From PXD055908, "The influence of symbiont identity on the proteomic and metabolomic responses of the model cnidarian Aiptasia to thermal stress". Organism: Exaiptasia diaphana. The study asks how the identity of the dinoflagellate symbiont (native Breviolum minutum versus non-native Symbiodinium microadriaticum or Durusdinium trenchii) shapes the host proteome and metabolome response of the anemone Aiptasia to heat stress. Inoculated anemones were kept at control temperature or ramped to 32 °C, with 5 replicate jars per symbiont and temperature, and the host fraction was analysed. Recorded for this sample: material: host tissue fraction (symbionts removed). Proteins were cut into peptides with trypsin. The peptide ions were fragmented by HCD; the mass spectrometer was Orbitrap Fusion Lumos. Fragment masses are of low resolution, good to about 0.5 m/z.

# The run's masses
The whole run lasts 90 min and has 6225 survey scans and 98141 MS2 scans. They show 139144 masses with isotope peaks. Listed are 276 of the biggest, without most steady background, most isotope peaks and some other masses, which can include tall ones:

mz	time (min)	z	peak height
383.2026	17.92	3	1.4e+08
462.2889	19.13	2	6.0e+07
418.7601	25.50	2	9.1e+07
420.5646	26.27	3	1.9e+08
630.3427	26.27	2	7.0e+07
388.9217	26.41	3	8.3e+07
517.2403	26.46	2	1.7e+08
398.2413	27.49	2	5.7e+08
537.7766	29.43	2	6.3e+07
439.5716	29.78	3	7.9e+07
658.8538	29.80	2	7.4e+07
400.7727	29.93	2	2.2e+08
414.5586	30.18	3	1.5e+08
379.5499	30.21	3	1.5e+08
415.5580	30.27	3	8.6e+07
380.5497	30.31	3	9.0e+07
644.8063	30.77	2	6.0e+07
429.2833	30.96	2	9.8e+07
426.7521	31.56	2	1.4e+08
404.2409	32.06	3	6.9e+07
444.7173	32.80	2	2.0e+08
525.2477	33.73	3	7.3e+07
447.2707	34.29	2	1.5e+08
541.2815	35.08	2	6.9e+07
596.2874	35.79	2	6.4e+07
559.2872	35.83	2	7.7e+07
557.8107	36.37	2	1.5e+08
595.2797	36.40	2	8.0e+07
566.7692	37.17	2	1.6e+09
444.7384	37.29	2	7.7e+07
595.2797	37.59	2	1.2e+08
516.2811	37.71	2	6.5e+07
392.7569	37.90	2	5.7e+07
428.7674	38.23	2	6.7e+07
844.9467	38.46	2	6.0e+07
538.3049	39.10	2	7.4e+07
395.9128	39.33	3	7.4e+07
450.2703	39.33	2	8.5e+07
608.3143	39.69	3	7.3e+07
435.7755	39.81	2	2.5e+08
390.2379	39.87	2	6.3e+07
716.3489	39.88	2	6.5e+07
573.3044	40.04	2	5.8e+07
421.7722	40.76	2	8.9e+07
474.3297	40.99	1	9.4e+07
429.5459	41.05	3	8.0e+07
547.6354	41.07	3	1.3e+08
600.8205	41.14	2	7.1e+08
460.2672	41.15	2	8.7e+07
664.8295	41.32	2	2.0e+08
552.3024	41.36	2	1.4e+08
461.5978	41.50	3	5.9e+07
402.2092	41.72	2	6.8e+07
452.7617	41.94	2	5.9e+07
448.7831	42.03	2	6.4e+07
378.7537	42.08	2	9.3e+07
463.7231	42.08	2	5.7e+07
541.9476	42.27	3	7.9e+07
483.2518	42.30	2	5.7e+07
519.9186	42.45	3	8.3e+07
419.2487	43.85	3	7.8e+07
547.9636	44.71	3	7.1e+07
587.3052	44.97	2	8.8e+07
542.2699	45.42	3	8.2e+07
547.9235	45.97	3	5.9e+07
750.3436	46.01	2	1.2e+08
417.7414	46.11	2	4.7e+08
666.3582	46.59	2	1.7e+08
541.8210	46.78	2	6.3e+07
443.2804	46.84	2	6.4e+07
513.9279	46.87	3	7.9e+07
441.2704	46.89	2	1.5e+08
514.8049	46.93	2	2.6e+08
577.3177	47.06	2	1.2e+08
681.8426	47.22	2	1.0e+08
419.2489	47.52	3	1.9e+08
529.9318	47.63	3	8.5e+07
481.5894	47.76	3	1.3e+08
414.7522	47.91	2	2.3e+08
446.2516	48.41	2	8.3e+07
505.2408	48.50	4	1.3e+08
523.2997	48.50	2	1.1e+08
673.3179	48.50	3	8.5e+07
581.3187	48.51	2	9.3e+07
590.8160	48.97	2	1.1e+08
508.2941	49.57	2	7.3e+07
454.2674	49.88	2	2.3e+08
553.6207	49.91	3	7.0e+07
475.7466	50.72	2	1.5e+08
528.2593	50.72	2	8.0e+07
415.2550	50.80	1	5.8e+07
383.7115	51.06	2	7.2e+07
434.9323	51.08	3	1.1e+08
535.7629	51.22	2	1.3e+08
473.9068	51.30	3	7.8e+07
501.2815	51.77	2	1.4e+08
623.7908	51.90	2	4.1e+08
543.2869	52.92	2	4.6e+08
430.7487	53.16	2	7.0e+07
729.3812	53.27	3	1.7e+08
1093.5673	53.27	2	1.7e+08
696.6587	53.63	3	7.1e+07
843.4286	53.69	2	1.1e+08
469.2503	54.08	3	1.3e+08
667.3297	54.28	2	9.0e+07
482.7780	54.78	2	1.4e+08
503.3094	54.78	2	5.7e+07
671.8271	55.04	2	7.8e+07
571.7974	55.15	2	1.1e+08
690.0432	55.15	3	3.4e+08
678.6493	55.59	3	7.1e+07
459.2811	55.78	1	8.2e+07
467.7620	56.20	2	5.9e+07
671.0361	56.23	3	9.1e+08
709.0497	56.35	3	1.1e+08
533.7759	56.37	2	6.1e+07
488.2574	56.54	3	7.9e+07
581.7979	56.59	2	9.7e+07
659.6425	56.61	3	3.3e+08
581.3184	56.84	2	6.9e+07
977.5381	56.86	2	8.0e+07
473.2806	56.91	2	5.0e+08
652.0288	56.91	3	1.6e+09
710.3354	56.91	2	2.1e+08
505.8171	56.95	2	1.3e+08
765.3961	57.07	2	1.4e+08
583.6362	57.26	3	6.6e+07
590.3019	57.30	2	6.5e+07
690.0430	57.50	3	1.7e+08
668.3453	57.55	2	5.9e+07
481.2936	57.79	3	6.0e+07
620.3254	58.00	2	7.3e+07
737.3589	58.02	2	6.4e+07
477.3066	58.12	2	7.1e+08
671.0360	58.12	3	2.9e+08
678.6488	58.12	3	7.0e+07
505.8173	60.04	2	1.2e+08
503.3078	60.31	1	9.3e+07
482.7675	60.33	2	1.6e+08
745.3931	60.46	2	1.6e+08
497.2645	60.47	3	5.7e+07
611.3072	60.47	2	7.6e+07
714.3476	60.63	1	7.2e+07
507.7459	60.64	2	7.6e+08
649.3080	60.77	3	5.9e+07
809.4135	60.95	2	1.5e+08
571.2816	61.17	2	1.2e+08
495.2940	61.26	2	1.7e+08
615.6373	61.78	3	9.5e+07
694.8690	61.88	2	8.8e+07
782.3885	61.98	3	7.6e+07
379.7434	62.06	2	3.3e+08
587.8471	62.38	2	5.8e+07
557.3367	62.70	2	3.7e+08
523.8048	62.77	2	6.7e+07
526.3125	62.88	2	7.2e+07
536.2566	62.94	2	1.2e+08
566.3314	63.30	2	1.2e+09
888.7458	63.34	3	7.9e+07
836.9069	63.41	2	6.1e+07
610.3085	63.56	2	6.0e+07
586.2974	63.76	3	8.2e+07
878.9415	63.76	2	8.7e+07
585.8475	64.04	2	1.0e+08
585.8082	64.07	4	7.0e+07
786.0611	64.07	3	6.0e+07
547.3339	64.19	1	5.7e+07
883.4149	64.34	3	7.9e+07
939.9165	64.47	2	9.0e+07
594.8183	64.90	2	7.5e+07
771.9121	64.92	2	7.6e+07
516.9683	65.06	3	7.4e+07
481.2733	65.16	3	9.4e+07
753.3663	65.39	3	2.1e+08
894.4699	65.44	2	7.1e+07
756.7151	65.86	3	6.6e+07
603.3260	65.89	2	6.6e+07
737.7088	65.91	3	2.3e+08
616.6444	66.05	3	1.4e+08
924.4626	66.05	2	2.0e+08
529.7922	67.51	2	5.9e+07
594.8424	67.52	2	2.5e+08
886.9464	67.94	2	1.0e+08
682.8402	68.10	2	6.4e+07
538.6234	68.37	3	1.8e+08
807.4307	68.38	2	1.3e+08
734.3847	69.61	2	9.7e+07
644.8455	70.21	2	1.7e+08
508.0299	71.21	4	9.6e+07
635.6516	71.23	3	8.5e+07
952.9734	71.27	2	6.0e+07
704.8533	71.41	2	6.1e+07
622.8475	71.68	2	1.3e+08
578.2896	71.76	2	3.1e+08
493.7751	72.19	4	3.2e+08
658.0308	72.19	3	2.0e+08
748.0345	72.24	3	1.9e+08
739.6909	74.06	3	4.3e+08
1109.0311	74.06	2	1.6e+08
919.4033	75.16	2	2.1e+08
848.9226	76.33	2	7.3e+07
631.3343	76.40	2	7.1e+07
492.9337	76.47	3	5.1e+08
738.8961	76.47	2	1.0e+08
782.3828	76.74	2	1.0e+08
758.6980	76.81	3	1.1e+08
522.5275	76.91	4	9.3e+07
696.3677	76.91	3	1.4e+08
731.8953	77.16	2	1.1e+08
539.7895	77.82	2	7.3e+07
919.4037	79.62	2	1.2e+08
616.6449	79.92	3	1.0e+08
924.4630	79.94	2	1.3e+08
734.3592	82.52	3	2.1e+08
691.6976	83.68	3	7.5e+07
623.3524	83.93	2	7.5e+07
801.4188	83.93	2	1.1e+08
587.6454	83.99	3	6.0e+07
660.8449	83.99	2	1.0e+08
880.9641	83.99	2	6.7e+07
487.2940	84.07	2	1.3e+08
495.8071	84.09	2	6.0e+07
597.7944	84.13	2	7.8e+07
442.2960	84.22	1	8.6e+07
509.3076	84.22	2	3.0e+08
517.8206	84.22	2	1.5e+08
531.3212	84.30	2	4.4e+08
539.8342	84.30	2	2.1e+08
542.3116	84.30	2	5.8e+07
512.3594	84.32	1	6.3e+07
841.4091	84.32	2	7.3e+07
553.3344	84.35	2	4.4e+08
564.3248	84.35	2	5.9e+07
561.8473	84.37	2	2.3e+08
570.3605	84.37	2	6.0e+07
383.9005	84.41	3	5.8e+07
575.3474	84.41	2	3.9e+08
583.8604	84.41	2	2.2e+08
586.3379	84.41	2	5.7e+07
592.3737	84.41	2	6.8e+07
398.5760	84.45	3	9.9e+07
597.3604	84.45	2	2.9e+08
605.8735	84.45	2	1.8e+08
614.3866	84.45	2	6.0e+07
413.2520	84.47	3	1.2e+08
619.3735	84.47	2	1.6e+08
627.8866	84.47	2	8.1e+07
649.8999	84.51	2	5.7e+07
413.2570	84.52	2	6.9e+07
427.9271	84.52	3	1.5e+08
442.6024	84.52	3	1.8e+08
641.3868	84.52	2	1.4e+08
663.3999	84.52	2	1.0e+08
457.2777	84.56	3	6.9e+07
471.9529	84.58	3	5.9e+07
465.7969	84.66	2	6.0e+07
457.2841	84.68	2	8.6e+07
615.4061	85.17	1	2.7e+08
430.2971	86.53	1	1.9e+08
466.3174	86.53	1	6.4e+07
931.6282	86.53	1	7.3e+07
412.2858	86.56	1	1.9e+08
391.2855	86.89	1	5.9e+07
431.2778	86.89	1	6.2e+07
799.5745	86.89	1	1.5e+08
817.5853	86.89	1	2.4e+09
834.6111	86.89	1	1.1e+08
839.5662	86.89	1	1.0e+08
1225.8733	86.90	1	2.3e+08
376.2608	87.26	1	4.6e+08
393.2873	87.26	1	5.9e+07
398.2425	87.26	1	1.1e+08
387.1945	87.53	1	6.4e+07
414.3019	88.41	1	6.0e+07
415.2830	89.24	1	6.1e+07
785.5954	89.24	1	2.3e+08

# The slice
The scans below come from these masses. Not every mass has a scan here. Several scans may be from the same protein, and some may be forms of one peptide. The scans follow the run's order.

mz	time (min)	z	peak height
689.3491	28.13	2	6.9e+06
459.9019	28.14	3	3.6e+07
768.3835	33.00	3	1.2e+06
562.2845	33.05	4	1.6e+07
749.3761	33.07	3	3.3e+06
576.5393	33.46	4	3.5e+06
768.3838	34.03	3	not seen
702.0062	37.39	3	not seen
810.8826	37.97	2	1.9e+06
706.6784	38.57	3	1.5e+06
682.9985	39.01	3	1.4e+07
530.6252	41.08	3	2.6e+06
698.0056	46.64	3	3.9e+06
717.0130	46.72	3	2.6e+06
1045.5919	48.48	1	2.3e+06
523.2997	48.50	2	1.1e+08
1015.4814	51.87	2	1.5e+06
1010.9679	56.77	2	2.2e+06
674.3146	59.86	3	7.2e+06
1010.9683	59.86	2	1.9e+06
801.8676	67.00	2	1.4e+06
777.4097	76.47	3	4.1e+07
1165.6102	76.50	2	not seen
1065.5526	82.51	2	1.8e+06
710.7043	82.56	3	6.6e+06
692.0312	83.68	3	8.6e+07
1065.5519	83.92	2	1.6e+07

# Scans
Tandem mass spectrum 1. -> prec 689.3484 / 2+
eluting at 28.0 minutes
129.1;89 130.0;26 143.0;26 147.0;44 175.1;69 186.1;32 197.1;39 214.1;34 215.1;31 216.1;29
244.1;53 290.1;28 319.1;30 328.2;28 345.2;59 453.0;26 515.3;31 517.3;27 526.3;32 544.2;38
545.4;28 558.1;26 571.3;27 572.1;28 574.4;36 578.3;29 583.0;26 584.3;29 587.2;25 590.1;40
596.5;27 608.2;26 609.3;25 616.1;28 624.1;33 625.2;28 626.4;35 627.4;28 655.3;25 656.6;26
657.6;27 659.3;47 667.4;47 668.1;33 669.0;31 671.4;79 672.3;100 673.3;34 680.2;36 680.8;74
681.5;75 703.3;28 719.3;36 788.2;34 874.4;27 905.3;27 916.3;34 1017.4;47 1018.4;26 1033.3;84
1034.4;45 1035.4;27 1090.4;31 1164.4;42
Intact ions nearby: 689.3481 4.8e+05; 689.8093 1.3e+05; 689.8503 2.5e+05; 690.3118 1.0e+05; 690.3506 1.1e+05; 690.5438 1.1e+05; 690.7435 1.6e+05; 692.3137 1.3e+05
Assigned peaks:
  175.1 y(1)
  345.2 y(3)
  659.3 y(6)
  788.2 y(7)
  916.3 y(8)
  1017.4 y(9)
  1164.4 y(10)
  583.0 y(10)²⁺
  214.1 b(2)
  590.1 b(5)
  719.3 b(6)
  1033.3 b(9)
  517.3 b(9)²⁺
  328.2 y(3)-NH3
  572.1 b(5)-H2O
  186.1 a(2)
  680.2 p-H2O²⁺
  1018.4 y(9) isotope
  1034.4 b(9) isotope
Plausible peptides:
1. GRFTQENAELGR, probability 99%

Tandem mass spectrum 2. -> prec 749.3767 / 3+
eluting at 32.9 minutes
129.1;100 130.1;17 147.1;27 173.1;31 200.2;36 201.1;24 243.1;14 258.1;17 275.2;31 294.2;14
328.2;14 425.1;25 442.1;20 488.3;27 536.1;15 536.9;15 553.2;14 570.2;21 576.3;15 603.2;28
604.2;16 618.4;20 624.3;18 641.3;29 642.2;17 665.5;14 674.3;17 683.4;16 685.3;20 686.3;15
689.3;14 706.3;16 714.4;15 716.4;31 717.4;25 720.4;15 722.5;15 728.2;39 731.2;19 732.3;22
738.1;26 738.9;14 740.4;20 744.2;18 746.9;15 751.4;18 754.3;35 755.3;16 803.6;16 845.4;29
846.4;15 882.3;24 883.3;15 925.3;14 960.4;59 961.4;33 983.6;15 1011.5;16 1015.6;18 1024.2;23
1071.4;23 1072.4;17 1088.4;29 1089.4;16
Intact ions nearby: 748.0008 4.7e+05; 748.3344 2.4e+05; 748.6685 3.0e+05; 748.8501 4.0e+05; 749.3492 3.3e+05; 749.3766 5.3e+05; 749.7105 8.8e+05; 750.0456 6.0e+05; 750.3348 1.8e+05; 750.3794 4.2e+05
Assigned peaks:
  147.1 y(1)
  275.2 y(2)
  488.3 y(4)
  603.2 y(5)
  716.4 y(6)
  845.4 y(7)
  960.4 y(8)
  618.4 y(10)²⁺
  746.9 y(12)²⁺
  803.6 y(13)²⁺
  1024.2 y(17)²⁺
  200.2 b(2)
  328.2 b(3)
  442.1 b(4)
  570.2 b(5)
  641.3 b(6)
  754.3 b(7)
  882.3 b(8)
  1011.5 b(9)
  129.1 y(1)-H2O
  258.1 y(2)-NH3
  1071.4 y(9)-NH3
  425.1 b(4)-NH3
  553.2 b(5)-NH3
  1088.4 y(9) or y(18)²⁺
  755.3 b(7) isotope
  846.4 y(7) isotope
  883.3 b(8) isotope
  961.4 y(8) isotope
  1072.4 y(9)-NH3 isotope
Plausible peptides:
1. AKQNQALQEM[+15.9949]QDELDNVKK, probability 99%

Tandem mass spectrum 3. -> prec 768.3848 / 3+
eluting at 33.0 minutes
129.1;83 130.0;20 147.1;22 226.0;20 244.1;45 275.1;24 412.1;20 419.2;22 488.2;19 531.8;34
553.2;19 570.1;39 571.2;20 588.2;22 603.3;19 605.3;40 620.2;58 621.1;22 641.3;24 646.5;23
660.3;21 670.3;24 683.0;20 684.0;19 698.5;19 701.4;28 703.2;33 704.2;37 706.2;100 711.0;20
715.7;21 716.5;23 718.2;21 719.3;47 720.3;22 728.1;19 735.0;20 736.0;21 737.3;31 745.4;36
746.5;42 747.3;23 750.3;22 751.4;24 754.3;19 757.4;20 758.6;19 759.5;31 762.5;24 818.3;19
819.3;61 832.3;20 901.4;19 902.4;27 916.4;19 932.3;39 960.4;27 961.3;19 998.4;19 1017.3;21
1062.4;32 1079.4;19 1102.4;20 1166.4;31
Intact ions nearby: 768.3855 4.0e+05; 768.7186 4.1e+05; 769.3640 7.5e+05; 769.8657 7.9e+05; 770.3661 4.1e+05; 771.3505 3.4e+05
Assigned peaks: -
Plausible peptides: unknown

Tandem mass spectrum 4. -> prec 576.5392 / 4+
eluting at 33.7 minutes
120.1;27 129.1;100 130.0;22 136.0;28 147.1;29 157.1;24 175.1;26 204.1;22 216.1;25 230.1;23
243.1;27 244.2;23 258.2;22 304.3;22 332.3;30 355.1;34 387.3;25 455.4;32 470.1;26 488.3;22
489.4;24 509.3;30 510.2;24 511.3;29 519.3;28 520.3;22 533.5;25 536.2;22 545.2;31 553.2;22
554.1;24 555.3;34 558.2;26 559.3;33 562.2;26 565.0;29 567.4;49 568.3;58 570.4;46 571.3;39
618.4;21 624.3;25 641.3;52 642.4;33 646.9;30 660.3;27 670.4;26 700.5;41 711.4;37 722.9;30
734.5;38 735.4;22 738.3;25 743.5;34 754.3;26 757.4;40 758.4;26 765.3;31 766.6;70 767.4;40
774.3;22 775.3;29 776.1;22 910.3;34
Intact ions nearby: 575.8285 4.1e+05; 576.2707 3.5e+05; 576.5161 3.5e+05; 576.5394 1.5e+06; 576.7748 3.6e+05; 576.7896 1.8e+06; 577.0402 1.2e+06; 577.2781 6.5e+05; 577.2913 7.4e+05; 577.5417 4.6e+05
Assigned peaks:
  147.1 y(1)
  488.3 y(4)
  660.3 y(5)
  387.3 y(6)²⁺
  509.3 y(8)²⁺
  646.9 y(10)²⁺
  711.4 y(11)²⁺
  775.3 y(12)²⁺
  555.3 y(13)³⁺
  570.4 b(5)
  641.3 b(6)
  754.3 b(7)
  129.1 y(1)-H2O
  258.2 y(2)-NH3
  553.2 b(5)-NH3
  624.3 b(6)-NH3
Plausible peptides:
1. AKQNQALQEM[+15.9949]QDELD[+57.0215]NVKK, probability 40%
2. AKQNQALQEM[+15.9949]QDELDNVK[+57.0215]K, probability 35%
Positional isomers that this scan does not fully resolve.

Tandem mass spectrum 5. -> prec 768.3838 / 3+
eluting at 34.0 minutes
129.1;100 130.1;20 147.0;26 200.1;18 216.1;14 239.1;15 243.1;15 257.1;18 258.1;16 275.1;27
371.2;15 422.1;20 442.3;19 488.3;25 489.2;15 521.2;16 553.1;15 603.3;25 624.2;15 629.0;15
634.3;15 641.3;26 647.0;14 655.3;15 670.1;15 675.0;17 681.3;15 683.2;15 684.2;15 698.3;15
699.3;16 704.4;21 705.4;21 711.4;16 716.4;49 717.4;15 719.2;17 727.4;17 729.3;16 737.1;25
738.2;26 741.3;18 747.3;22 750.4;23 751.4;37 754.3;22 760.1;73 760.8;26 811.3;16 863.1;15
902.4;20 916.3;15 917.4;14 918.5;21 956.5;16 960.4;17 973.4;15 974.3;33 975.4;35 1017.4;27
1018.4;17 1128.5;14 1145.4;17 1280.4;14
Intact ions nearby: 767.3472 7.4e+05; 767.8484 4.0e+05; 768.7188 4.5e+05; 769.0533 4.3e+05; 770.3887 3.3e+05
Against scan 2, the neutral mass is about 57.02 Da heavier. Recurring here: scan 2's b(2), b(6), b(7), y(1), y(2), y(4), y(5) and y(6). Shifted by that mass, divided by the ion's charge: scan 2's y(7) to 902.4, y(8) to 1017.4, y(10)²⁺ to 647.0.
Assigned peaks:
  147.0 y(1)
  275.1 y(2)
  488.3 y(4)
  603.3 y(5)
  716.4 y(6)
  902.4 y(7)
  1017.4 y(8)
  1145.4 y(9)
  647.0 y(10)²⁺
  711.4 y(11)²⁺
  200.1 b(2)
  641.3 b(6)
  754.3 b(7)
  129.1 y(1)-H2O
  257.1 y(2)-H2O
  698.3 y(6)-H2O
  1128.5 y(9)-NH3
  956.5 b(16)-H2O²⁺
  717.4 y(6) isotope
  1018.4 y(8) isotope
Plausible peptides:
1. AKQNQALQEM[+15.9949]QDE[+57.0215]LDNVKK, probability 65%
2. AKQNQALQEM[+15.9949]QD[+57.0215]ELDNVKK, probability 10%
Positional isomers that this scan does not fully resolve.

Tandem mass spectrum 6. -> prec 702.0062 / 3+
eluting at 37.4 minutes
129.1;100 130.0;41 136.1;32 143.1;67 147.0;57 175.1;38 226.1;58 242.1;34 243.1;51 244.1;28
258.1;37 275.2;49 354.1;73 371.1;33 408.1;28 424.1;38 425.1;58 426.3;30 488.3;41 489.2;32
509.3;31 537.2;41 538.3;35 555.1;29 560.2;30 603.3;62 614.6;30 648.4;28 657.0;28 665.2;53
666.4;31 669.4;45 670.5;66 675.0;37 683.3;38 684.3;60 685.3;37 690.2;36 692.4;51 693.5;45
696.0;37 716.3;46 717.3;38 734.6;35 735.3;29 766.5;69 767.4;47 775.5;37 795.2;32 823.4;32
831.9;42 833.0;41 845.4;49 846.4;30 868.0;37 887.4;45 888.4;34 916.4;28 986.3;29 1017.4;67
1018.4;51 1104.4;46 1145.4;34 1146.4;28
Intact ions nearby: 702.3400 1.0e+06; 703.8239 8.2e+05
Against scan 2, this peptide measures about 142.11 Da lighter. Recurring here: that scan's y(1), y(2), y(4), y(5), y(6) and y(7).
Assigned peaks:
  147.0 y(1)
  275.2 y(2)
  488.3 y(4)
  603.3 y(5)
  716.3 y(6)
  845.4 y(7)
  1017.4 y(8)
  509.3 y(8)²⁺
  1145.4 y(9)
  775.5 y(12)²⁺
  831.9 y(13)²⁺
  243.1 b(2)
  371.1 b(3)
  683.3 b(6)
  129.1 y(1)-H2O
  424.1 b(4)-H2O
  537.2 b(5)-H2O
  665.2 b(6)-H2O
  555.1 b(5) or y(13)³⁺
  696.0 p-H2O³⁺
  846.4 y(7) isotope
  1018.4 y(8) isotope
  1146.4 y(9) isotope
Plausible peptides:
1. QNQALQEM[+15.9949]QD[+57.0215]ELDNVKK, probability 65%
2. QNQALQEM[+15.9949]QDE[+57.0215]LDNVKK, probability 10%
Positional isomers that this scan does not fully resolve.

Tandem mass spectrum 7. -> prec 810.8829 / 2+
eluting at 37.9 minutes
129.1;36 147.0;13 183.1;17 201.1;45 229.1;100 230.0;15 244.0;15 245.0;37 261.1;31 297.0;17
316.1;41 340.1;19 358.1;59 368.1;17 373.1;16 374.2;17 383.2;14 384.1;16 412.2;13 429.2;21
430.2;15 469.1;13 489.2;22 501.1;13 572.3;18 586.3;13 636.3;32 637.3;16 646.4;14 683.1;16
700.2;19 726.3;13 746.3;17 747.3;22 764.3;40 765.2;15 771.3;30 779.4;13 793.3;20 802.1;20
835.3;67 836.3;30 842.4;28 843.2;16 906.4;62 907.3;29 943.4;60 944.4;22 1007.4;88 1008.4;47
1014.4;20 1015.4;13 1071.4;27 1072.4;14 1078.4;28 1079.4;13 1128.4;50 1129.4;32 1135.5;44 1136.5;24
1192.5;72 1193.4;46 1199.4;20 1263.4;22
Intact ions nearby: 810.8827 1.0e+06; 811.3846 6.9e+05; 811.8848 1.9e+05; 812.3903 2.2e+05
Assigned peaks:
  147.0 y(1)
  261.1 y(2)
  374.2 y(3)
  489.2 y(4)
  636.3 y(5)
  764.3 y(6)
  835.3 y(7)
  906.4 y(8)
  1007.4 y(9)
  1078.4 y(10)
  1135.5 y(11)
  1192.5 y(12)
  1263.4 y(13)
  229.1 b(2)
  358.1 b(3)
  429.2 b(4)
  129.1 y(1)-H2O
  244.0 y(2)-NH3
  747.3 y(6)-NH3
  340.1 b(3)-H2O
  201.1 a(2)
  586.3 a(7)
  802.1 p-H2O²⁺
  637.3 y(5) isotope
  765.2 y(6) isotope
  836.3 y(7) isotope
  907.3 y(8) isotope
  1008.4 y(9) isotope
  1079.4 y(10) isotope
  1136.5 y(11) isotope
  1193.4 y(12) isotope
Plausible peptides:
1. LDEAGGATAAQM[+15.9949]DLNK, probability 99%

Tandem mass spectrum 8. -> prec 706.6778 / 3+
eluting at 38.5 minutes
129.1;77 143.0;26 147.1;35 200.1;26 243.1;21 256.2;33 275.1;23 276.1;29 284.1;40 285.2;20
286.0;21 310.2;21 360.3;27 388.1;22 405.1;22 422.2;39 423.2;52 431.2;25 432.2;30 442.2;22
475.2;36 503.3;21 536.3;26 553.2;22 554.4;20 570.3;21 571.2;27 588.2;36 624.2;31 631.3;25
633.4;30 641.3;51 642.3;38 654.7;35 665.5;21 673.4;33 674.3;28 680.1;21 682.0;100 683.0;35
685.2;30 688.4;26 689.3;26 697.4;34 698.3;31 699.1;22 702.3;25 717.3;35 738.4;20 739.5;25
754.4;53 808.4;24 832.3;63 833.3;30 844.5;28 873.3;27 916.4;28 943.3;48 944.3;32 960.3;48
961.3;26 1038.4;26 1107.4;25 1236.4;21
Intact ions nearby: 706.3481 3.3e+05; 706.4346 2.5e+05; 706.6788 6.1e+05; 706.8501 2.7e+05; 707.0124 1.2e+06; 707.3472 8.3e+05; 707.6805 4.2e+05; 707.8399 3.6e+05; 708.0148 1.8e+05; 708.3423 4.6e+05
Relative to scan 2, this peptide measures about 128.10 Da lighter. Shared peaks include scan 2's b(2), b(4), b(5), b(6), b(7) and y(1). Moved by the same mass: scan 2's y(4) to 360.3 (y(3) here), y(5) to 475.2 (y(4) here), y(6) to 588.2 (y(5) here), y(7) to 717.3 (y(6) here), y(8) to 832.3 (y(7) here).
Assigned peaks:
  147.1 y(1)
  360.3 y(3)
  475.2 y(4)
  588.2 y(5)
  717.3 y(6)
  832.3 y(7)
  960.3 y(8)
  1107.4 y(9)
  1236.4 y(10)
  739.5 y(12)²⁺
  200.1 b(2)
  442.2 b(4)
  570.3 b(5)
  641.3 b(6)
  754.4 b(7)
  129.1 y(1)-H2O
  310.2 b(3)-H2O
  553.2 b(5)-NH3
  624.2 b(6)-NH3
  833.3 y(7) isotope
  961.3 y(8) isotope
Plausible peptides:
1. AKQNQALQEM[+15.9949]QDELDNVK, probability 99%

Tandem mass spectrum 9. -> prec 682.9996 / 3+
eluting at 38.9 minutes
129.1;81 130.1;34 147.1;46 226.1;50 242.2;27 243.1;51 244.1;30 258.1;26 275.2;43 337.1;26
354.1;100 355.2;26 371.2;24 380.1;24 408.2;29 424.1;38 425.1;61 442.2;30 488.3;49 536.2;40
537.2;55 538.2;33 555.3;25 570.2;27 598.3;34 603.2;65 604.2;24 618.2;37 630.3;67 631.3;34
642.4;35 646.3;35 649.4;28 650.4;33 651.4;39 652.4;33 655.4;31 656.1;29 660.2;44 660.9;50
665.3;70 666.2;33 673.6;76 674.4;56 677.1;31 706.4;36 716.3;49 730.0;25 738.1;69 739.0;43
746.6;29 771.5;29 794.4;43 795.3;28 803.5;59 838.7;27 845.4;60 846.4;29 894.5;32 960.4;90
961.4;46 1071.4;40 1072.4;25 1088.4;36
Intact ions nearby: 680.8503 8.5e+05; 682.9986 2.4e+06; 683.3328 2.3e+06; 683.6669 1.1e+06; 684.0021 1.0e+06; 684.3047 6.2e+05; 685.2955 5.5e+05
Compared with scan 2, the neutral mass is about 199.13 Da lighter. Shared peaks include that scan's y(2), y(4), y(5), y(6), y(7), y(10)²⁺, y(12)²⁺ and y(13)²⁺. Moved by the same mass: that scan's b(4) to 243.1 (b(2) here), b(5) to 371.2 (b(3) here), b(6) to 442.2 (b(4) here), b(7) to 555.3 (b(5) here).
Assigned peaks:
  147.1 y(1)
  275.2 y(2)
  488.3 y(4)
  603.2 y(5)
  716.3 y(6)
  845.4 y(7)
  1088.4 y(9)
  618.2 y(10)²⁺
  746.6 y(12)²⁺
  803.5 y(13)²⁺
  838.7 y(14)²⁺
  243.1 b(2)
  371.2 b(3)
  442.2 b(4)
  555.3 b(5)
  258.1 y(2)-NH3
  424.1 b(4)-H2O
  537.2 b(5)-H2O
  665.3 b(6)-H2O
  771.5 b(13)-H2O²⁺
  794.4 b(7)-H2O or y(13)-H2O²⁺
  960.4 y(8) or y(16)²⁺
  677.1 p-H2O³⁺
  604.2 y(5) isotope
  846.4 y(7) isotope
Plausible peptides:
1. QNQALQEM[+15.9949]QDELDNVKK, probability 99%

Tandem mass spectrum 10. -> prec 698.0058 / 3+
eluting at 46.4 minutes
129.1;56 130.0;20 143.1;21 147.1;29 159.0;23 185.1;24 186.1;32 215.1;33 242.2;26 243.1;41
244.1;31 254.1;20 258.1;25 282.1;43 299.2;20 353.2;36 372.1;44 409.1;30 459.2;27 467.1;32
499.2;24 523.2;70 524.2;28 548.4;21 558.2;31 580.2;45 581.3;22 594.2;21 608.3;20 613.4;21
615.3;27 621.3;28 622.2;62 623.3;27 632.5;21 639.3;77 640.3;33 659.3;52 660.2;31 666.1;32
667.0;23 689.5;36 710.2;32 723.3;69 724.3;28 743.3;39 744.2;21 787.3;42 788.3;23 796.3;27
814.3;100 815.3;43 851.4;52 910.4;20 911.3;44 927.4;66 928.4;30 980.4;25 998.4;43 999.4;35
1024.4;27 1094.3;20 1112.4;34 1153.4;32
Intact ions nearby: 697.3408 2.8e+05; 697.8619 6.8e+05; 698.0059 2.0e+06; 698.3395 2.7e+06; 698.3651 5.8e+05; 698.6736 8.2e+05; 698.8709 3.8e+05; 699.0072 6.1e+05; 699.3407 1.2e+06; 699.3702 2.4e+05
Assigned peaks:
  409.1 y(3)
  523.2 y(4)
  622.2 y(5)
  723.3 y(6)
  851.4 y(7)
  980.4 y(8)
  1094.3 y(9)
  615.3 b(5)
  743.3 b(6)
  372.1 b(6)²⁺
  814.3 b(7)
  927.4 b(8)
  998.4 b(9)
  1112.4 b(10)
  621.3 b(11)²⁺
  796.3 b(7)-H2O
  910.4 b(8)-NH3
  524.2 y(4) isotope
  623.3 y(5) isotope
  724.3 y(6) isotope
  744.2 b(6) isotope
  815.3 b(7) isotope
  928.4 b(8) isotope
  999.4 b(9) isotope
Plausible peptides:
1. KDLEEQALANEQTVNSM[+15.9949]R, probability 99%

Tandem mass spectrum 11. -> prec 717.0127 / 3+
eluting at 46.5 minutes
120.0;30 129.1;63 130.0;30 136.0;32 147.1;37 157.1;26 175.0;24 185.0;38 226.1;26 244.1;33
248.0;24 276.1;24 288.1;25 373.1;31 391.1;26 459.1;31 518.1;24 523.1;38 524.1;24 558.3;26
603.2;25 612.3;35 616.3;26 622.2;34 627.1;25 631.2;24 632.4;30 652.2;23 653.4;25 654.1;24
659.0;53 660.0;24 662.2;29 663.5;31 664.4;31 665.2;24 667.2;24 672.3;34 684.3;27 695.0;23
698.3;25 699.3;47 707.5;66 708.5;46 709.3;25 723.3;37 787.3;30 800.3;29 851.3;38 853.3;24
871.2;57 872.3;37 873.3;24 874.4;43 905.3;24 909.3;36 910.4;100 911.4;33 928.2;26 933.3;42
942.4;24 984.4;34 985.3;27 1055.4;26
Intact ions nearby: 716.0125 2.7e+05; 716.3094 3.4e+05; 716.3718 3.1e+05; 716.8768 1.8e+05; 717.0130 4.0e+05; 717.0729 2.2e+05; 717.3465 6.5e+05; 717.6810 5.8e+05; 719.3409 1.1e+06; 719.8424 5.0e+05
Assigned peaks:
  175.0 y(1)
  523.1 y(4)
  622.2 y(5)
  723.3 y(6)
  851.3 y(7)
  244.1 b(2)
  672.3 b(5)
  800.3 b(6)
  984.4 b(8)
  1055.4 b(9)
  157.1 y(1)-H2O
  391.1 y(3)-H2O
  226.1 b(2)-H2O
  654.1 b(5)-H2O
  853.3 b(7)-H2O
  871.2 b(15)²⁺ or b(7)
Plausible peptides:
1. KDLEE[+57.0215]QALANEQTVNSM[+15.9949]R, probability 35%
2. KDLE[+57.0215]EQALANEQTVNSM[+15.9949]R, probability 35%
Positional isomers that this scan does not fully resolve.

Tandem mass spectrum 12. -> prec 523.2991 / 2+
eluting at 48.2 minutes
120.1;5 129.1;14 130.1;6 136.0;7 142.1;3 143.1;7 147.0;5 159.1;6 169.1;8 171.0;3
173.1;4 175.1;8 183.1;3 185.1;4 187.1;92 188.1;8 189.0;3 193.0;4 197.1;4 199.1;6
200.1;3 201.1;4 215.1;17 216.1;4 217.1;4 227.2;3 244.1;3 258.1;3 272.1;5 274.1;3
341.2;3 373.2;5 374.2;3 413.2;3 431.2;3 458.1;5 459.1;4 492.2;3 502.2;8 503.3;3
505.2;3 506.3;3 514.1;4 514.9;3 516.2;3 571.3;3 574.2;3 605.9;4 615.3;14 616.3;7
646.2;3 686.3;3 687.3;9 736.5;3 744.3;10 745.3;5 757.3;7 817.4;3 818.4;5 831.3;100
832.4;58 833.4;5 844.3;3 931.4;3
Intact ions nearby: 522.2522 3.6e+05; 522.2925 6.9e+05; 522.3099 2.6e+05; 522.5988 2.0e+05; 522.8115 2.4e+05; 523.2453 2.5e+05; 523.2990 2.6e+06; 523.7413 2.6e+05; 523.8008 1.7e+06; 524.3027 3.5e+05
Assigned peaks:
  175.1 y(1)
  373.2 y(3)
  502.2 y(4)
  615.3 y(5)
  744.3 y(6)
  831.3 y(7)
  215.1 b(2)
  431.2 b(4)
  197.1 b(2)-H2O
  413.2 b(4)-H2O
  187.1 a(2)
  516.2 a(5)
  503.3 y(4) isotope
  616.3 y(5) isotope
  745.3 y(6) isotope
  832.4 y(7) isotope
Plausible peptides:
1. TISELEVVR, probability 99%

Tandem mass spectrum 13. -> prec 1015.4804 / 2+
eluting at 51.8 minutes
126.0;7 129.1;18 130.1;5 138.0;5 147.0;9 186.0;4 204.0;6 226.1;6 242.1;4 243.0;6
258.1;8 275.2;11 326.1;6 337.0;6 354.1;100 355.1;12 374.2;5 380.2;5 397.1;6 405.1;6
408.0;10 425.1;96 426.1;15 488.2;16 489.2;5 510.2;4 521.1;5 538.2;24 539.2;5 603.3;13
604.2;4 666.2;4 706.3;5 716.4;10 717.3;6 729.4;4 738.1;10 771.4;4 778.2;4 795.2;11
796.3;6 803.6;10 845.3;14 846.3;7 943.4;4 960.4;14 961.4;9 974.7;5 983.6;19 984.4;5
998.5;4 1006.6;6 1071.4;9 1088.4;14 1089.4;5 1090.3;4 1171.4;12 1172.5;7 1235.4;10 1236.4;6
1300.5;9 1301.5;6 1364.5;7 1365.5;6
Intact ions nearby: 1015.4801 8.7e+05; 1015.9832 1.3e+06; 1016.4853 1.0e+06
Relative to scan 9, the neutral mass is about 17.03 Da lighter. Shared peaks include that scan's y(1), y(2), y(4), y(5), y(6), y(7), y(9) and y(13)²⁺. Moved by the same mass: that scan's b(2) to 226.1, b(3) to 354.1, b(4) to 425.1, b(5) to 538.2.
Assigned peaks:
  147.0 y(1)
  275.2 y(2)
  374.2 y(3)
  488.2 y(4)
  603.3 y(5)
  716.4 y(6)
  845.3 y(7)
  960.4 y(8)
  1088.4 y(9)
  1235.4 y(10)
  1364.5 y(11)
  803.6 y(13)²⁺
  226.1 b(2)
  354.1 b(3)
  425.1 b(4)
  538.2 b(5)
  666.2 b(6)
  795.2 b(7)
  129.1 y(1)-H2O
  258.1 y(2)-NH3
  943.4 y(8)-NH3
  1071.4 y(9)-NH3
  337.0 b(3)-NH3
  408.0 b(4)-NH3
  521.1 b(5)-NH3
  778.2 b(7)-NH3
  326.1 a(3)
  397.1 a(4)
  510.2 a(5)
  1006.6 p-H2O²⁺
  355.1 b(3) isotope
  426.1 b(4) isotope
  489.2 y(4) isotope
  539.2 b(5) isotope
  604.2 y(5) isotope
  717.3 y(6) isotope
  796.3 b(7) isotope
  846.3 y(7) isotope
  961.4 y(8) isotope
  1089.4 y(9) isotope
  1236.4 y(10) isotope
  1365.5 y(11) isotope
Plausible peptides:
1. [-17.0265]-QNQALQEM[+15.9949]QDELDNVKK, probability 99%

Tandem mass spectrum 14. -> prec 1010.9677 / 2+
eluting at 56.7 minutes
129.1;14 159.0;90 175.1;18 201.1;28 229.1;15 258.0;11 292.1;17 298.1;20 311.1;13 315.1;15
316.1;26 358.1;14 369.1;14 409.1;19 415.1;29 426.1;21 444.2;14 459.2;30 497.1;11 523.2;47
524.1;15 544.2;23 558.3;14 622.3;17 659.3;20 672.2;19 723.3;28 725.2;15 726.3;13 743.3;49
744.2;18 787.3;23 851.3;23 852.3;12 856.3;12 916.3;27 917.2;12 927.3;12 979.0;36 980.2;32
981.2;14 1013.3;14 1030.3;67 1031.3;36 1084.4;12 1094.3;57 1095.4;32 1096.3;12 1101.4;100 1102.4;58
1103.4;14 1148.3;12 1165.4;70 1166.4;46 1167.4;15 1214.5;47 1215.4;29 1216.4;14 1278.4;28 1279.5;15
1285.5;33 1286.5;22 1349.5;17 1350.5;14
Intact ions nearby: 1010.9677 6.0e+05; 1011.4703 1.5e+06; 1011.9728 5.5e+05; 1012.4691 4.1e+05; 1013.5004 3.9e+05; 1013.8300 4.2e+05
Assigned peaks:
  175.1 y(1)
  409.1 y(3)
  523.2 y(4)
  622.3 y(5)
  723.3 y(6)
  851.3 y(7)
  1094.3 y(9)
  1165.4 y(10)
  1278.4 y(11)
  1349.5 y(12)
  229.1 b(2)
  358.1 b(3)
  544.2 b(4)
  672.2 b(5)
  743.3 b(6)
  856.3 b(7)
  927.3 b(8)
  725.2 b(6)-H2O
  201.1 a(2)
  524.1 y(4) isotope
  744.2 b(6) isotope
  852.3 y(7) isotope
  1095.4 y(9) isotope
  1166.4 y(10) isotope
  1279.5 y(11) isotope
  1350.5 y(12) isotope
Plausible peptides:
1. DLEE[+57.0215]QALANEQTVNSM[+15.9949]R, probability 35%
2. DLE[+57.0215]EQALANEQTVNSM[+15.9949]R, probability 35%
Positional isomers that this scan does not fully resolve.

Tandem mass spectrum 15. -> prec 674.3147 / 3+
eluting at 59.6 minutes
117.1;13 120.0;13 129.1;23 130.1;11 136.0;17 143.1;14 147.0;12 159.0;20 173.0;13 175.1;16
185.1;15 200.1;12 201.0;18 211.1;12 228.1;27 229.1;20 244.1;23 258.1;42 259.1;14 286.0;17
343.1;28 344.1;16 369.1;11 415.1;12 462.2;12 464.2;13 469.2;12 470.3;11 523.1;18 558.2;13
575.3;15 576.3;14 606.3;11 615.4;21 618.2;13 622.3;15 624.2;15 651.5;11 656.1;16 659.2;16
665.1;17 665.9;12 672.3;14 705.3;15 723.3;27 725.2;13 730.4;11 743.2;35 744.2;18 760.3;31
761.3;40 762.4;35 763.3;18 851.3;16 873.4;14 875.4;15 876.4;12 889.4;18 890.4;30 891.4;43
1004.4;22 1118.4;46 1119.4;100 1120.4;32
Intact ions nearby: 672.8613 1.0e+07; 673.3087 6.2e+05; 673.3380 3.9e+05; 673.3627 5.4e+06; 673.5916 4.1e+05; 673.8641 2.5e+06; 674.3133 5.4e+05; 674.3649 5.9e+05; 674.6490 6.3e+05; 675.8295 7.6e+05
Relative to scan 10, this peptide measures about 71.07 Da lighter. The peaks in common include scan 10's y(4), y(5), y(6) and y(7). Moved by the same mass: that scan's b(6) to 672.3 (b(5) here), b(7) to 743.2 (b(6) here).
Assigned peaks:
  175.1 y(1)
  523.1 y(4)
  622.3 y(5)
  723.3 y(6)
  851.3 y(7)
  173.0 b(1)
  286.0 b(2)
  415.1 b(3)
  672.3 b(5)
  743.2 b(6)
  464.2 b(8)²⁺
  705.3 y(6)-H2O
  725.2 b(6)-H2O
  258.1 a(2)
  744.2 b(6) isotope
Plausible peptides:
1. [+57.0215]-DLEEQALANEQTVNSM[+15.9949]R, probability 65%
2. DLE[+57.0215]EQALANEQTVNSM[+15.9949]R, probability 10%
3. D[+57.0215]LEEQALANEQTVNSM[+15.9949]R, probability 5%
Positional isomers that this scan does not fully resolve.

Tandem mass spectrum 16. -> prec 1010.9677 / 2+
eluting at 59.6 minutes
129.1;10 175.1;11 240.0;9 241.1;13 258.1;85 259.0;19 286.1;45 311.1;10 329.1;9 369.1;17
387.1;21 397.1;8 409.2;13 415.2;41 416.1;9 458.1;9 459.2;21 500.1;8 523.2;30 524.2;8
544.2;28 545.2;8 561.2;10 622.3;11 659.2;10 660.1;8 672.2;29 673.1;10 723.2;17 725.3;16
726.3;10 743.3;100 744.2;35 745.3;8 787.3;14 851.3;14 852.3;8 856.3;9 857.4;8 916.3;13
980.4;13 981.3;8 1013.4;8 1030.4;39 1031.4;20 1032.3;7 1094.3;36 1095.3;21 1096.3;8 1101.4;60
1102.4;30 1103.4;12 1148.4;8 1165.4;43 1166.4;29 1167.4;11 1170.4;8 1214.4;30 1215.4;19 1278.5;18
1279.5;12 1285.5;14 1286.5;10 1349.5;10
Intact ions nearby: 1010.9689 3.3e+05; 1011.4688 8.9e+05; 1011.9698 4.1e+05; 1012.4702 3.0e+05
Assigned peaks:
  175.1 y(1)
  409.2 y(3)
  523.2 y(4)
  622.3 y(5)
  723.2 y(6)
  851.3 y(7)
  980.4 y(8)
  1094.3 y(9)
  1165.4 y(10)
  1278.5 y(11)
  1349.5 y(12)
  286.1 b(2)
  415.2 b(3)
  544.2 b(4)
  672.2 b(5)
  743.3 b(6)
  856.3 b(7)
  1170.4 b(10)
  1148.4 y(10)-NH3
  397.1 b(3)-H2O
  725.3 b(6)-H2O
  258.1 a(2)
  387.1 a(3)
  1013.4 a(9)
  416.1 b(3) isotope
  524.2 y(4) isotope
  545.2 b(4) isotope
  673.1 b(5) isotope
  744.2 b(6) isotope
  852.3 y(7) isotope
  981.3 y(8) isotope
  1095.3 y(9) isotope
  1166.4 y(10) isotope
  1279.5 y(11) isotope
Plausible peptides:
1. [+57.0215]-DLEEQALANEQTVNSM[+15.9949]R, probability 45%
2. D[+57.0215]LEEQALANEQTVNSM[+15.9949]R, probability 30%
Positional isomers that this scan does not fully resolve.

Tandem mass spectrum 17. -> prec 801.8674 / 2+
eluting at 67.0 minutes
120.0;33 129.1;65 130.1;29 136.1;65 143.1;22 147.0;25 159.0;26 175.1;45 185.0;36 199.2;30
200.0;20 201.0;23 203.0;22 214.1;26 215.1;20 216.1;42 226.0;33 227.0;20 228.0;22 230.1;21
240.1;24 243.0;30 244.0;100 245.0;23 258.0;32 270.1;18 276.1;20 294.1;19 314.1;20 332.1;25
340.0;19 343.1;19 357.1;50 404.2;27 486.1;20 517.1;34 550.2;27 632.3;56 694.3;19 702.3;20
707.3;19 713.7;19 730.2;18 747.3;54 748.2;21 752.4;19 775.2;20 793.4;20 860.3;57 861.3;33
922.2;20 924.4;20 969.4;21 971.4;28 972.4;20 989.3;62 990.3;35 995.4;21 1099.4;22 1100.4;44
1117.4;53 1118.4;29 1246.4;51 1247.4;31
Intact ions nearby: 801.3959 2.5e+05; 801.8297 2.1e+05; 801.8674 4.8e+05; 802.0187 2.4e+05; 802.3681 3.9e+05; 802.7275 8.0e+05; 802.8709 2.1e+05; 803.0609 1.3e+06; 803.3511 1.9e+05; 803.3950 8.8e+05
Assigned peaks:
  175.1 y(1)
  404.2 y(3)
  517.1 y(4)
  632.3 y(5)
  747.3 y(6)
  860.3 y(7)
  989.3 y(8)
  1117.4 y(9)
  1246.4 y(10)
  244.0 b(2)
  357.1 b(3)
  486.1 b(4)
  971.4 b(8)
  730.2 y(6)-NH3
  1099.4 y(9)-H2O
  226.0 b(2)-H2O
  340.0 b(3)-NH3
  216.1 a(2)
  748.2 y(6) isotope
  861.3 y(7) isotope
  972.4 b(8) isotope
  990.3 y(8) isotope
  1118.4 y(9) isotope
  1247.4 y(10) isotope
Plausible peptides:
1. NELEQELDDLNDR, probability 99%

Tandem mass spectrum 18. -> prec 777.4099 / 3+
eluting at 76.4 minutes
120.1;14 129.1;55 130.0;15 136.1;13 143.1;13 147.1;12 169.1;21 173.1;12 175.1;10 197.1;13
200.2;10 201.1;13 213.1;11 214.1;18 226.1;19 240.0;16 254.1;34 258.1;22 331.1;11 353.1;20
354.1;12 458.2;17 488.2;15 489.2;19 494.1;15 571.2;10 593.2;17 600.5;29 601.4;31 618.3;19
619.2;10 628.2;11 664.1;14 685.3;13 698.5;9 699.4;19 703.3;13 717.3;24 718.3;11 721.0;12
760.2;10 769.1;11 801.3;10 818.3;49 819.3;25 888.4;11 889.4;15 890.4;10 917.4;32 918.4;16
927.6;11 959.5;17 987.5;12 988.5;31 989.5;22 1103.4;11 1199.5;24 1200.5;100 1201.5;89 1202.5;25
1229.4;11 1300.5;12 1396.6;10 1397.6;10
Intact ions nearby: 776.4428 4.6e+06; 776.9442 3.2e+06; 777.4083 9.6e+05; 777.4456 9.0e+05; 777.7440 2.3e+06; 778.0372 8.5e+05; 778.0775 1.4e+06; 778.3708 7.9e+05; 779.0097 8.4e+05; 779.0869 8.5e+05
Assigned peaks:
  147.1 y(1)
  489.2 y(4)
  618.3 y(5)
  717.3 y(6)
  818.3 y(7)
  917.4 y(8)
  988.5 y(9)
  258.1 b(2)
  173.1 b(3)²⁺
  458.2 b(4)
  571.2 b(5)
  699.4 b(6)
  1229.4 b(11)
  129.1 y(1)-H2O
  240.0 b(2)-H2O
  1396.6 b(13)-NH3
  698.5 b(13)-H2O²⁺
  619.2 y(5) isotope
  718.3 y(6) isotope
  819.3 y(7) isotope
  918.4 y(8) isotope
  989.5 y(9) isotope
  1397.6 b(13)-NH3 isotope
Plausible peptides:
1. EKSLLQNEGDDLAVTVETLQK, probability 99%

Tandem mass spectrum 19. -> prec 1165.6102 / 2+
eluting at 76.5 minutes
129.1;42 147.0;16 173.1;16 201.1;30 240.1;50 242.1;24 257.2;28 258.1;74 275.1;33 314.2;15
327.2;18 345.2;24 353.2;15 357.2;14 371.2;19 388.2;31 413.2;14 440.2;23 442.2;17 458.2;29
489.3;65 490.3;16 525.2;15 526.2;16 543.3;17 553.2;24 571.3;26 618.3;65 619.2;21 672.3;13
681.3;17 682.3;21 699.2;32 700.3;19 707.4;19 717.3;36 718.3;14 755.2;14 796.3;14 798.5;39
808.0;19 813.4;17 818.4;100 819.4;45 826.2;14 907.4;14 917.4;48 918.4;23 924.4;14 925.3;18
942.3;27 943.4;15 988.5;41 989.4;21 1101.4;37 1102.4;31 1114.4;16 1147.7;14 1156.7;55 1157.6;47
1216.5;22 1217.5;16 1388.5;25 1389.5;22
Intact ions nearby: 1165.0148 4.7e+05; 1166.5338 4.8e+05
Same neutral mass as scan 18, in a different charge state and at about the same time. Shared peaks include that scan's b(6), y(1), y(4), y(5), y(6), y(7), y(8) and y(9).
Assigned peaks:
  147.0 y(1)
  275.1 y(2)
  388.2 y(3)
  489.3 y(4)
  618.3 y(5)
  717.3 y(6)
  818.4 y(7)
  917.4 y(8)
  988.5 y(9)
  1101.4 y(10)
  1216.5 y(11)
  1388.5 y(13)
  258.1 b(2)
  345.2 b(3)
  458.2 b(4)
  571.3 b(5)
  699.2 b(6)
  813.4 b(7)
  942.3 b(8)
  1114.4 b(10)
  707.4 b(13)²⁺
  129.1 y(1)-H2O
  257.2 y(2)-H2O
  371.2 y(3)-NH3
  240.1 b(2)-H2O
  327.2 b(3)-H2O
  440.2 b(4)-H2O
  553.2 b(5)-H2O
  681.3 b(6)-H2O
  682.3 b(6)-NH3
  796.3 b(7)-NH3
  924.4 b(8)-H2O
  925.3 b(8)-NH3
  543.3 a(5)
  1156.7 p-H2O²⁺
  490.3 y(4) isotope
  619.2 y(5) isotope
  700.3 b(6) isotope
  718.3 y(6) isotope
  819.4 y(7) isotope
  918.4 y(8) isotope
  943.4 b(8) isotope
  989.4 y(9) isotope
  1102.4 y(10) isotope
  1217.5 y(11) isotope
  1389.5 y(13) isotope
Plausible peptides:
1. EKSLLQNEGDDLAVTVETLQK, probability 99%

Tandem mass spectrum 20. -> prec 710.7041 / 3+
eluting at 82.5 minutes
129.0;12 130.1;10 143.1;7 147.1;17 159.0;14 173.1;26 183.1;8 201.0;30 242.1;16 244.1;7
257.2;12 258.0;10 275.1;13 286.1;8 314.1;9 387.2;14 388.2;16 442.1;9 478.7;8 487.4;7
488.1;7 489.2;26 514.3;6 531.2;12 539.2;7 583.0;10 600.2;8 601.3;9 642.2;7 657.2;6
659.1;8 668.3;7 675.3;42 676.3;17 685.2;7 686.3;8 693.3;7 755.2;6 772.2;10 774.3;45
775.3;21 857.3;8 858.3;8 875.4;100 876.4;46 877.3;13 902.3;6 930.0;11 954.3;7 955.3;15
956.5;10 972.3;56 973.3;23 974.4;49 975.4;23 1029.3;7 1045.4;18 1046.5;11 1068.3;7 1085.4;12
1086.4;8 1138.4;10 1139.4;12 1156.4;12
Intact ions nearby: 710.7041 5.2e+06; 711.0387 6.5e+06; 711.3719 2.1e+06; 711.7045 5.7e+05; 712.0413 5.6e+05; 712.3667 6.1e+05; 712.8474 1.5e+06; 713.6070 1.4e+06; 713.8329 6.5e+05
Against scan 19, this peptide measures about 200.12 Da lighter. Shared peaks include that scan's y(1), y(2), y(3) and y(4).
Assigned peaks:
  147.1 y(1)
  275.1 y(2)
  388.2 y(3)
  489.2 y(4)
  675.3 y(5)
  774.3 y(6)
  875.4 y(7)
  974.4 y(8)
  488.1 y(8)²⁺
  1045.4 y(9)
  201.0 b(2)
  314.1 b(3)
  442.1 b(4)
  685.2 b(6)
  972.3 b(9)
  1085.4 b(10)
  1156.4 b(11)
  129.0 y(1)-H2O
  257.2 y(2)-H2O
  858.3 y(7)-NH3
  514.3 y(9)-H2O²⁺
  539.2 b(5)-NH3
  668.3 b(6)-NH3
  954.3 b(9)-H2O
  955.3 b(9)-NH3
  1068.3 b(10)-NH3
  1138.4 b(11)-H2O
  173.1 a(2)
  286.1 a(3)
  676.3 y(5) isotope
  775.3 y(6) isotope
  876.4 y(7) isotope
  973.3 b(9) isotope
  975.4 y(8) isotope
  1046.5 y(9) isotope
  1086.4 b(10) isotope
Plausible peptides:
1. SLLQNEGDDLAVTVE[+57.0215]TLQK, probability 90%

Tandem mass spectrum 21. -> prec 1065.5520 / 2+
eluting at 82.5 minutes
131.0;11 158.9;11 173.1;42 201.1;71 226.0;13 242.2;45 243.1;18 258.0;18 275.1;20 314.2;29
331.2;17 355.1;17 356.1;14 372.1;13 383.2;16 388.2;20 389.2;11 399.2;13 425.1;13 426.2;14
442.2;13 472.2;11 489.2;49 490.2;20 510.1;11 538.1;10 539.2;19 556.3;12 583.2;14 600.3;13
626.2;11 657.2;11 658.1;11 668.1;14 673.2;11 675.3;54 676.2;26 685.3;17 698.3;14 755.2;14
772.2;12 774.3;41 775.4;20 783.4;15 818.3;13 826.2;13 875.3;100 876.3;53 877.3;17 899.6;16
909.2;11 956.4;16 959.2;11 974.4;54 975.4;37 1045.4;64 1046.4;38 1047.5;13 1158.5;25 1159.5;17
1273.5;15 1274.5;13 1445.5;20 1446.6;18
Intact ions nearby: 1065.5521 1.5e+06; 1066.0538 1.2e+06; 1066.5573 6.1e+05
Same neutral mass as scan 20, at another charge and at about the same time. Recurring here: scan 20's y(2), y(3), y(4), y(5), y(6), y(7), y(8) and y(9).
Assigned peaks:
  275.1 y(2)
  388.2 y(3)
  489.2 y(4)
  675.3 y(5)
  774.3 y(6)
  875.3 y(7)
  974.4 y(8)
  1045.4 y(9)
  1158.5 y(10)
  1273.5 y(11)
  1445.5 y(13)
  201.1 b(2)
  314.2 b(3)
  442.2 b(4)
  556.3 b(5)
  685.3 b(6)
  258.0 y(2)-NH3
  472.2 y(4)-NH3
  425.1 b(4)-NH3
  538.1 b(5)-H2O
  539.2 b(5)-NH3
  668.1 b(6)-NH3
  173.1 a(2)
  657.2 a(6) or y(5)-H2O
  956.4 y(8)-H2O or y(17)-H2O²⁺
  490.2 y(4) isotope
  676.2 y(5) isotope
  775.4 y(6) isotope
  876.3 y(7) isotope
  975.4 y(8) isotope
  1046.4 y(9) isotope
  1159.5 y(10) isotope
  1274.5 y(11) isotope
  1446.6 y(13) isotope
Plausible peptides:
1. SLLQNEGDDLAVTVE[+57.0215]TLQK, probability 90%

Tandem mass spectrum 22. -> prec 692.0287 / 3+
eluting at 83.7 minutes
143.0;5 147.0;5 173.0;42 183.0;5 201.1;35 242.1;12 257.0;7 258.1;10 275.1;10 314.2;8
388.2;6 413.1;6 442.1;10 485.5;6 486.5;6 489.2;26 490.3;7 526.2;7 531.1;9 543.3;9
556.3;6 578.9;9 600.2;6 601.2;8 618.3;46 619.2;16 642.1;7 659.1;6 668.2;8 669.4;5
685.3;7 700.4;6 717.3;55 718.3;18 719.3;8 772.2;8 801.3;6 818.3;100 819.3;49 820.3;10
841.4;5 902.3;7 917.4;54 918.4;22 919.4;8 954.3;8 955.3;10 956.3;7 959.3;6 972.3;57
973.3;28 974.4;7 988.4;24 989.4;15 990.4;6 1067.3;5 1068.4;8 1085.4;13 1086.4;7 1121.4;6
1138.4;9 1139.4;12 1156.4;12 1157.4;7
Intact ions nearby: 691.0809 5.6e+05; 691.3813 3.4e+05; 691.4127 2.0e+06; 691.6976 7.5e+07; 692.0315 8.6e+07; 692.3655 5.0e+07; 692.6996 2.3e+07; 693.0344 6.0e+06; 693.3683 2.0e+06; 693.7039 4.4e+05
Assigned peaks:
  147.0 y(1)
  275.1 y(2)
  388.2 y(3)
  489.2 y(4)
  618.3 y(5)
  717.3 y(6)
  818.3 y(7)
  917.4 y(8)
  988.4 y(9)
  201.1 b(2)
  314.2 b(3)
  442.1 b(4)
  556.3 b(5)
  685.3 b(6)
  972.3 b(9)
  1085.4 b(10)
  543.3 b(10)²⁺
  1156.4 b(11)
  578.9 b(11)²⁺
  257.0 y(2)-H2O
  258.1 y(2)-NH3
  601.2 y(5)-NH3
  700.4 y(6)-NH3
  801.3 y(7)-NH3
  183.0 b(2)-H2O
  668.2 b(6)-NH3
  954.3 b(9)-H2O
  1067.3 b(10)-H2O
  1068.4 b(10)-NH3
  1138.4 b(11)-H2O
  173.0 a(2)
  490.3 y(4) isotope
  619.2 y(5) isotope
  718.3 y(6) isotope
  819.3 y(7) isotope
  918.4 y(8) isotope
  973.3 b(9) isotope
  989.4 y(9) isotope
  1086.4 b(10) isotope
  1157.4 b(11) isotope
Plausible peptides:
1. SLLQNEGDDLAVTVETLQK at M+1, probability 98%

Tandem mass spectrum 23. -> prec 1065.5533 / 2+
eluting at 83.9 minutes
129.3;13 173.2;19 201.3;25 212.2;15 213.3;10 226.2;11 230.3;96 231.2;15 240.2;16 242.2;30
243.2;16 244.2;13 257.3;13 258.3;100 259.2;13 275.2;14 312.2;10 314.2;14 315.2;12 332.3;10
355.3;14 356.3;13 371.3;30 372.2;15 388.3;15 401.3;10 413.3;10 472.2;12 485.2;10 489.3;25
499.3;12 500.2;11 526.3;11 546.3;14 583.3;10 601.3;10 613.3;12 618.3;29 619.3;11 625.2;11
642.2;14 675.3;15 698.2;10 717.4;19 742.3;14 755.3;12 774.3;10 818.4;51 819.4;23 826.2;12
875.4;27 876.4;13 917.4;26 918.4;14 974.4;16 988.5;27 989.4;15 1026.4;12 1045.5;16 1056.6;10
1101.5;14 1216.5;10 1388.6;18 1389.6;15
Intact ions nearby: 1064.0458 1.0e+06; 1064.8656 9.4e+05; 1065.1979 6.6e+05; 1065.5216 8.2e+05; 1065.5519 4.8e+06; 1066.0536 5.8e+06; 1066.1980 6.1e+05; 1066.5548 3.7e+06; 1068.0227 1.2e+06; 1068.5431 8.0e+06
Assigned peaks: -
Plausible peptides: unassigned

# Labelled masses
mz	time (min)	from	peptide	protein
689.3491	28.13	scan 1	GRFTQENAELGR	Myosin heavy chain (A0A913XA98)
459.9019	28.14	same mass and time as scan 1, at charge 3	GRFTQENAELGR	Myosin heavy chain (A0A913XA98)
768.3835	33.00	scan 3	unknown	-
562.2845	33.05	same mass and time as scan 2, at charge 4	AKQNQALQEM[+15.9949]QDELDNVKK	Myosin heavy chain (A0A913XA98)
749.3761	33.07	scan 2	AKQNQALQEM[+15.9949]QDELDNVKK	Myosin heavy chain (A0A913XA98)
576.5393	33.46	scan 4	AKQNQALQEM[+15.9949]QDELD[+57.0215]NVKK (only a guess)	Myosin heavy chain (A0A913XA98), if the peptide is right
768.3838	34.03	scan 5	AKQNQALQEM[+15.9949]QDE[+57.0215]LDNVKK (uncertain)	Myosin heavy chain (A0A913XA98), if the peptide is right
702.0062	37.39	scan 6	QNQALQEM[+15.9949]QD[+57.0215]ELDNVKK (uncertain)	Myosin heavy chain (A0A913XA98), if the peptide is right
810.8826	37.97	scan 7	LDEAGGATAAQM[+15.9949]DLNK	Myosin heavy chain (A0A913XA98)
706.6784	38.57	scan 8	AKQNQALQEM[+15.9949]QDELDNVK	Myosin heavy chain (A0A913XA98)
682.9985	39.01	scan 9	QNQALQEM[+15.9949]QDELDNVKK	Myosin heavy chain (A0A913XA98)
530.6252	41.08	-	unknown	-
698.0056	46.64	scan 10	KDLEEQALANEQTVNSM[+15.9949]R	Myosin heavy chain (A0A913XA98)
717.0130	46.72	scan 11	KDLEE[+57.0215]QALANEQTVNSM[+15.9949]R (only a guess)	Myosin heavy chain (A0A913XA98), if the peptide is right
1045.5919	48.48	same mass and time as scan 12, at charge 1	TISELEVVR	Myosin heavy chain (A0A913XA98)
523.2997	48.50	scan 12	TISELEVVR	Myosin heavy chain (A0A913XA98)
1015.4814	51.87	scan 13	[-17.0265]-QNQALQEM[+15.9949]QDELDNVKK	Myosin heavy chain (A0A913XA98)
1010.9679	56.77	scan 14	DLEE[+57.0215]QALANEQTVNSM[+15.9949]R (only a guess)	Myosin heavy chain (A0A913XA98), if the peptide is right
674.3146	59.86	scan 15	[+57.0215]-DLEEQALANEQTVNSM[+15.9949]R (uncertain)	Myosin heavy chain (A0A913XA98), if the peptide is right
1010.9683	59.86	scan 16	[+57.0215]-DLEEQALANEQTVNSM[+15.9949]R (only a guess)	Myosin heavy chain (A0A913XA98), if the peptide is right
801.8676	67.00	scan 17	NELEQELDDLNDR	Myosin heavy chain (A0A913XA98)
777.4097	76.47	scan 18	EKSLLQNEGDDLAVTVETLQK	Myosin heavy chain (A0A913XA98)
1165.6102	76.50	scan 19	EKSLLQNEGDDLAVTVETLQK	Myosin heavy chain (A0A913XA98)
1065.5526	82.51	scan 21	SLLQNEGDDLAVTVE[+57.0215]TLQK	Myosin heavy chain (A0A913XA98)
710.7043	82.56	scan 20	SLLQNEGDDLAVTVE[+57.0215]TLQK	Myosin heavy chain (A0A913XA98)
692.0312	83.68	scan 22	SLLQNEGDDLAVTVETLQK at M+1	Myosin heavy chain (A0A913XA98)
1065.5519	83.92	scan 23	unknown	-

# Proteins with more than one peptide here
- Scans 1, 2, 7, 8, 9, 10, 12, 13, 17, 18, 19, 20, 21 and 22: 10 peptides of Myosin heavy chain (A0A913XA98). These scans cover residues 1123-1151, 1162-1198, 1206-1226 and 1255-1275 of its 1944 residues. Scans 4, 5, 6, 11, 14, 15 and 16 may belong here too.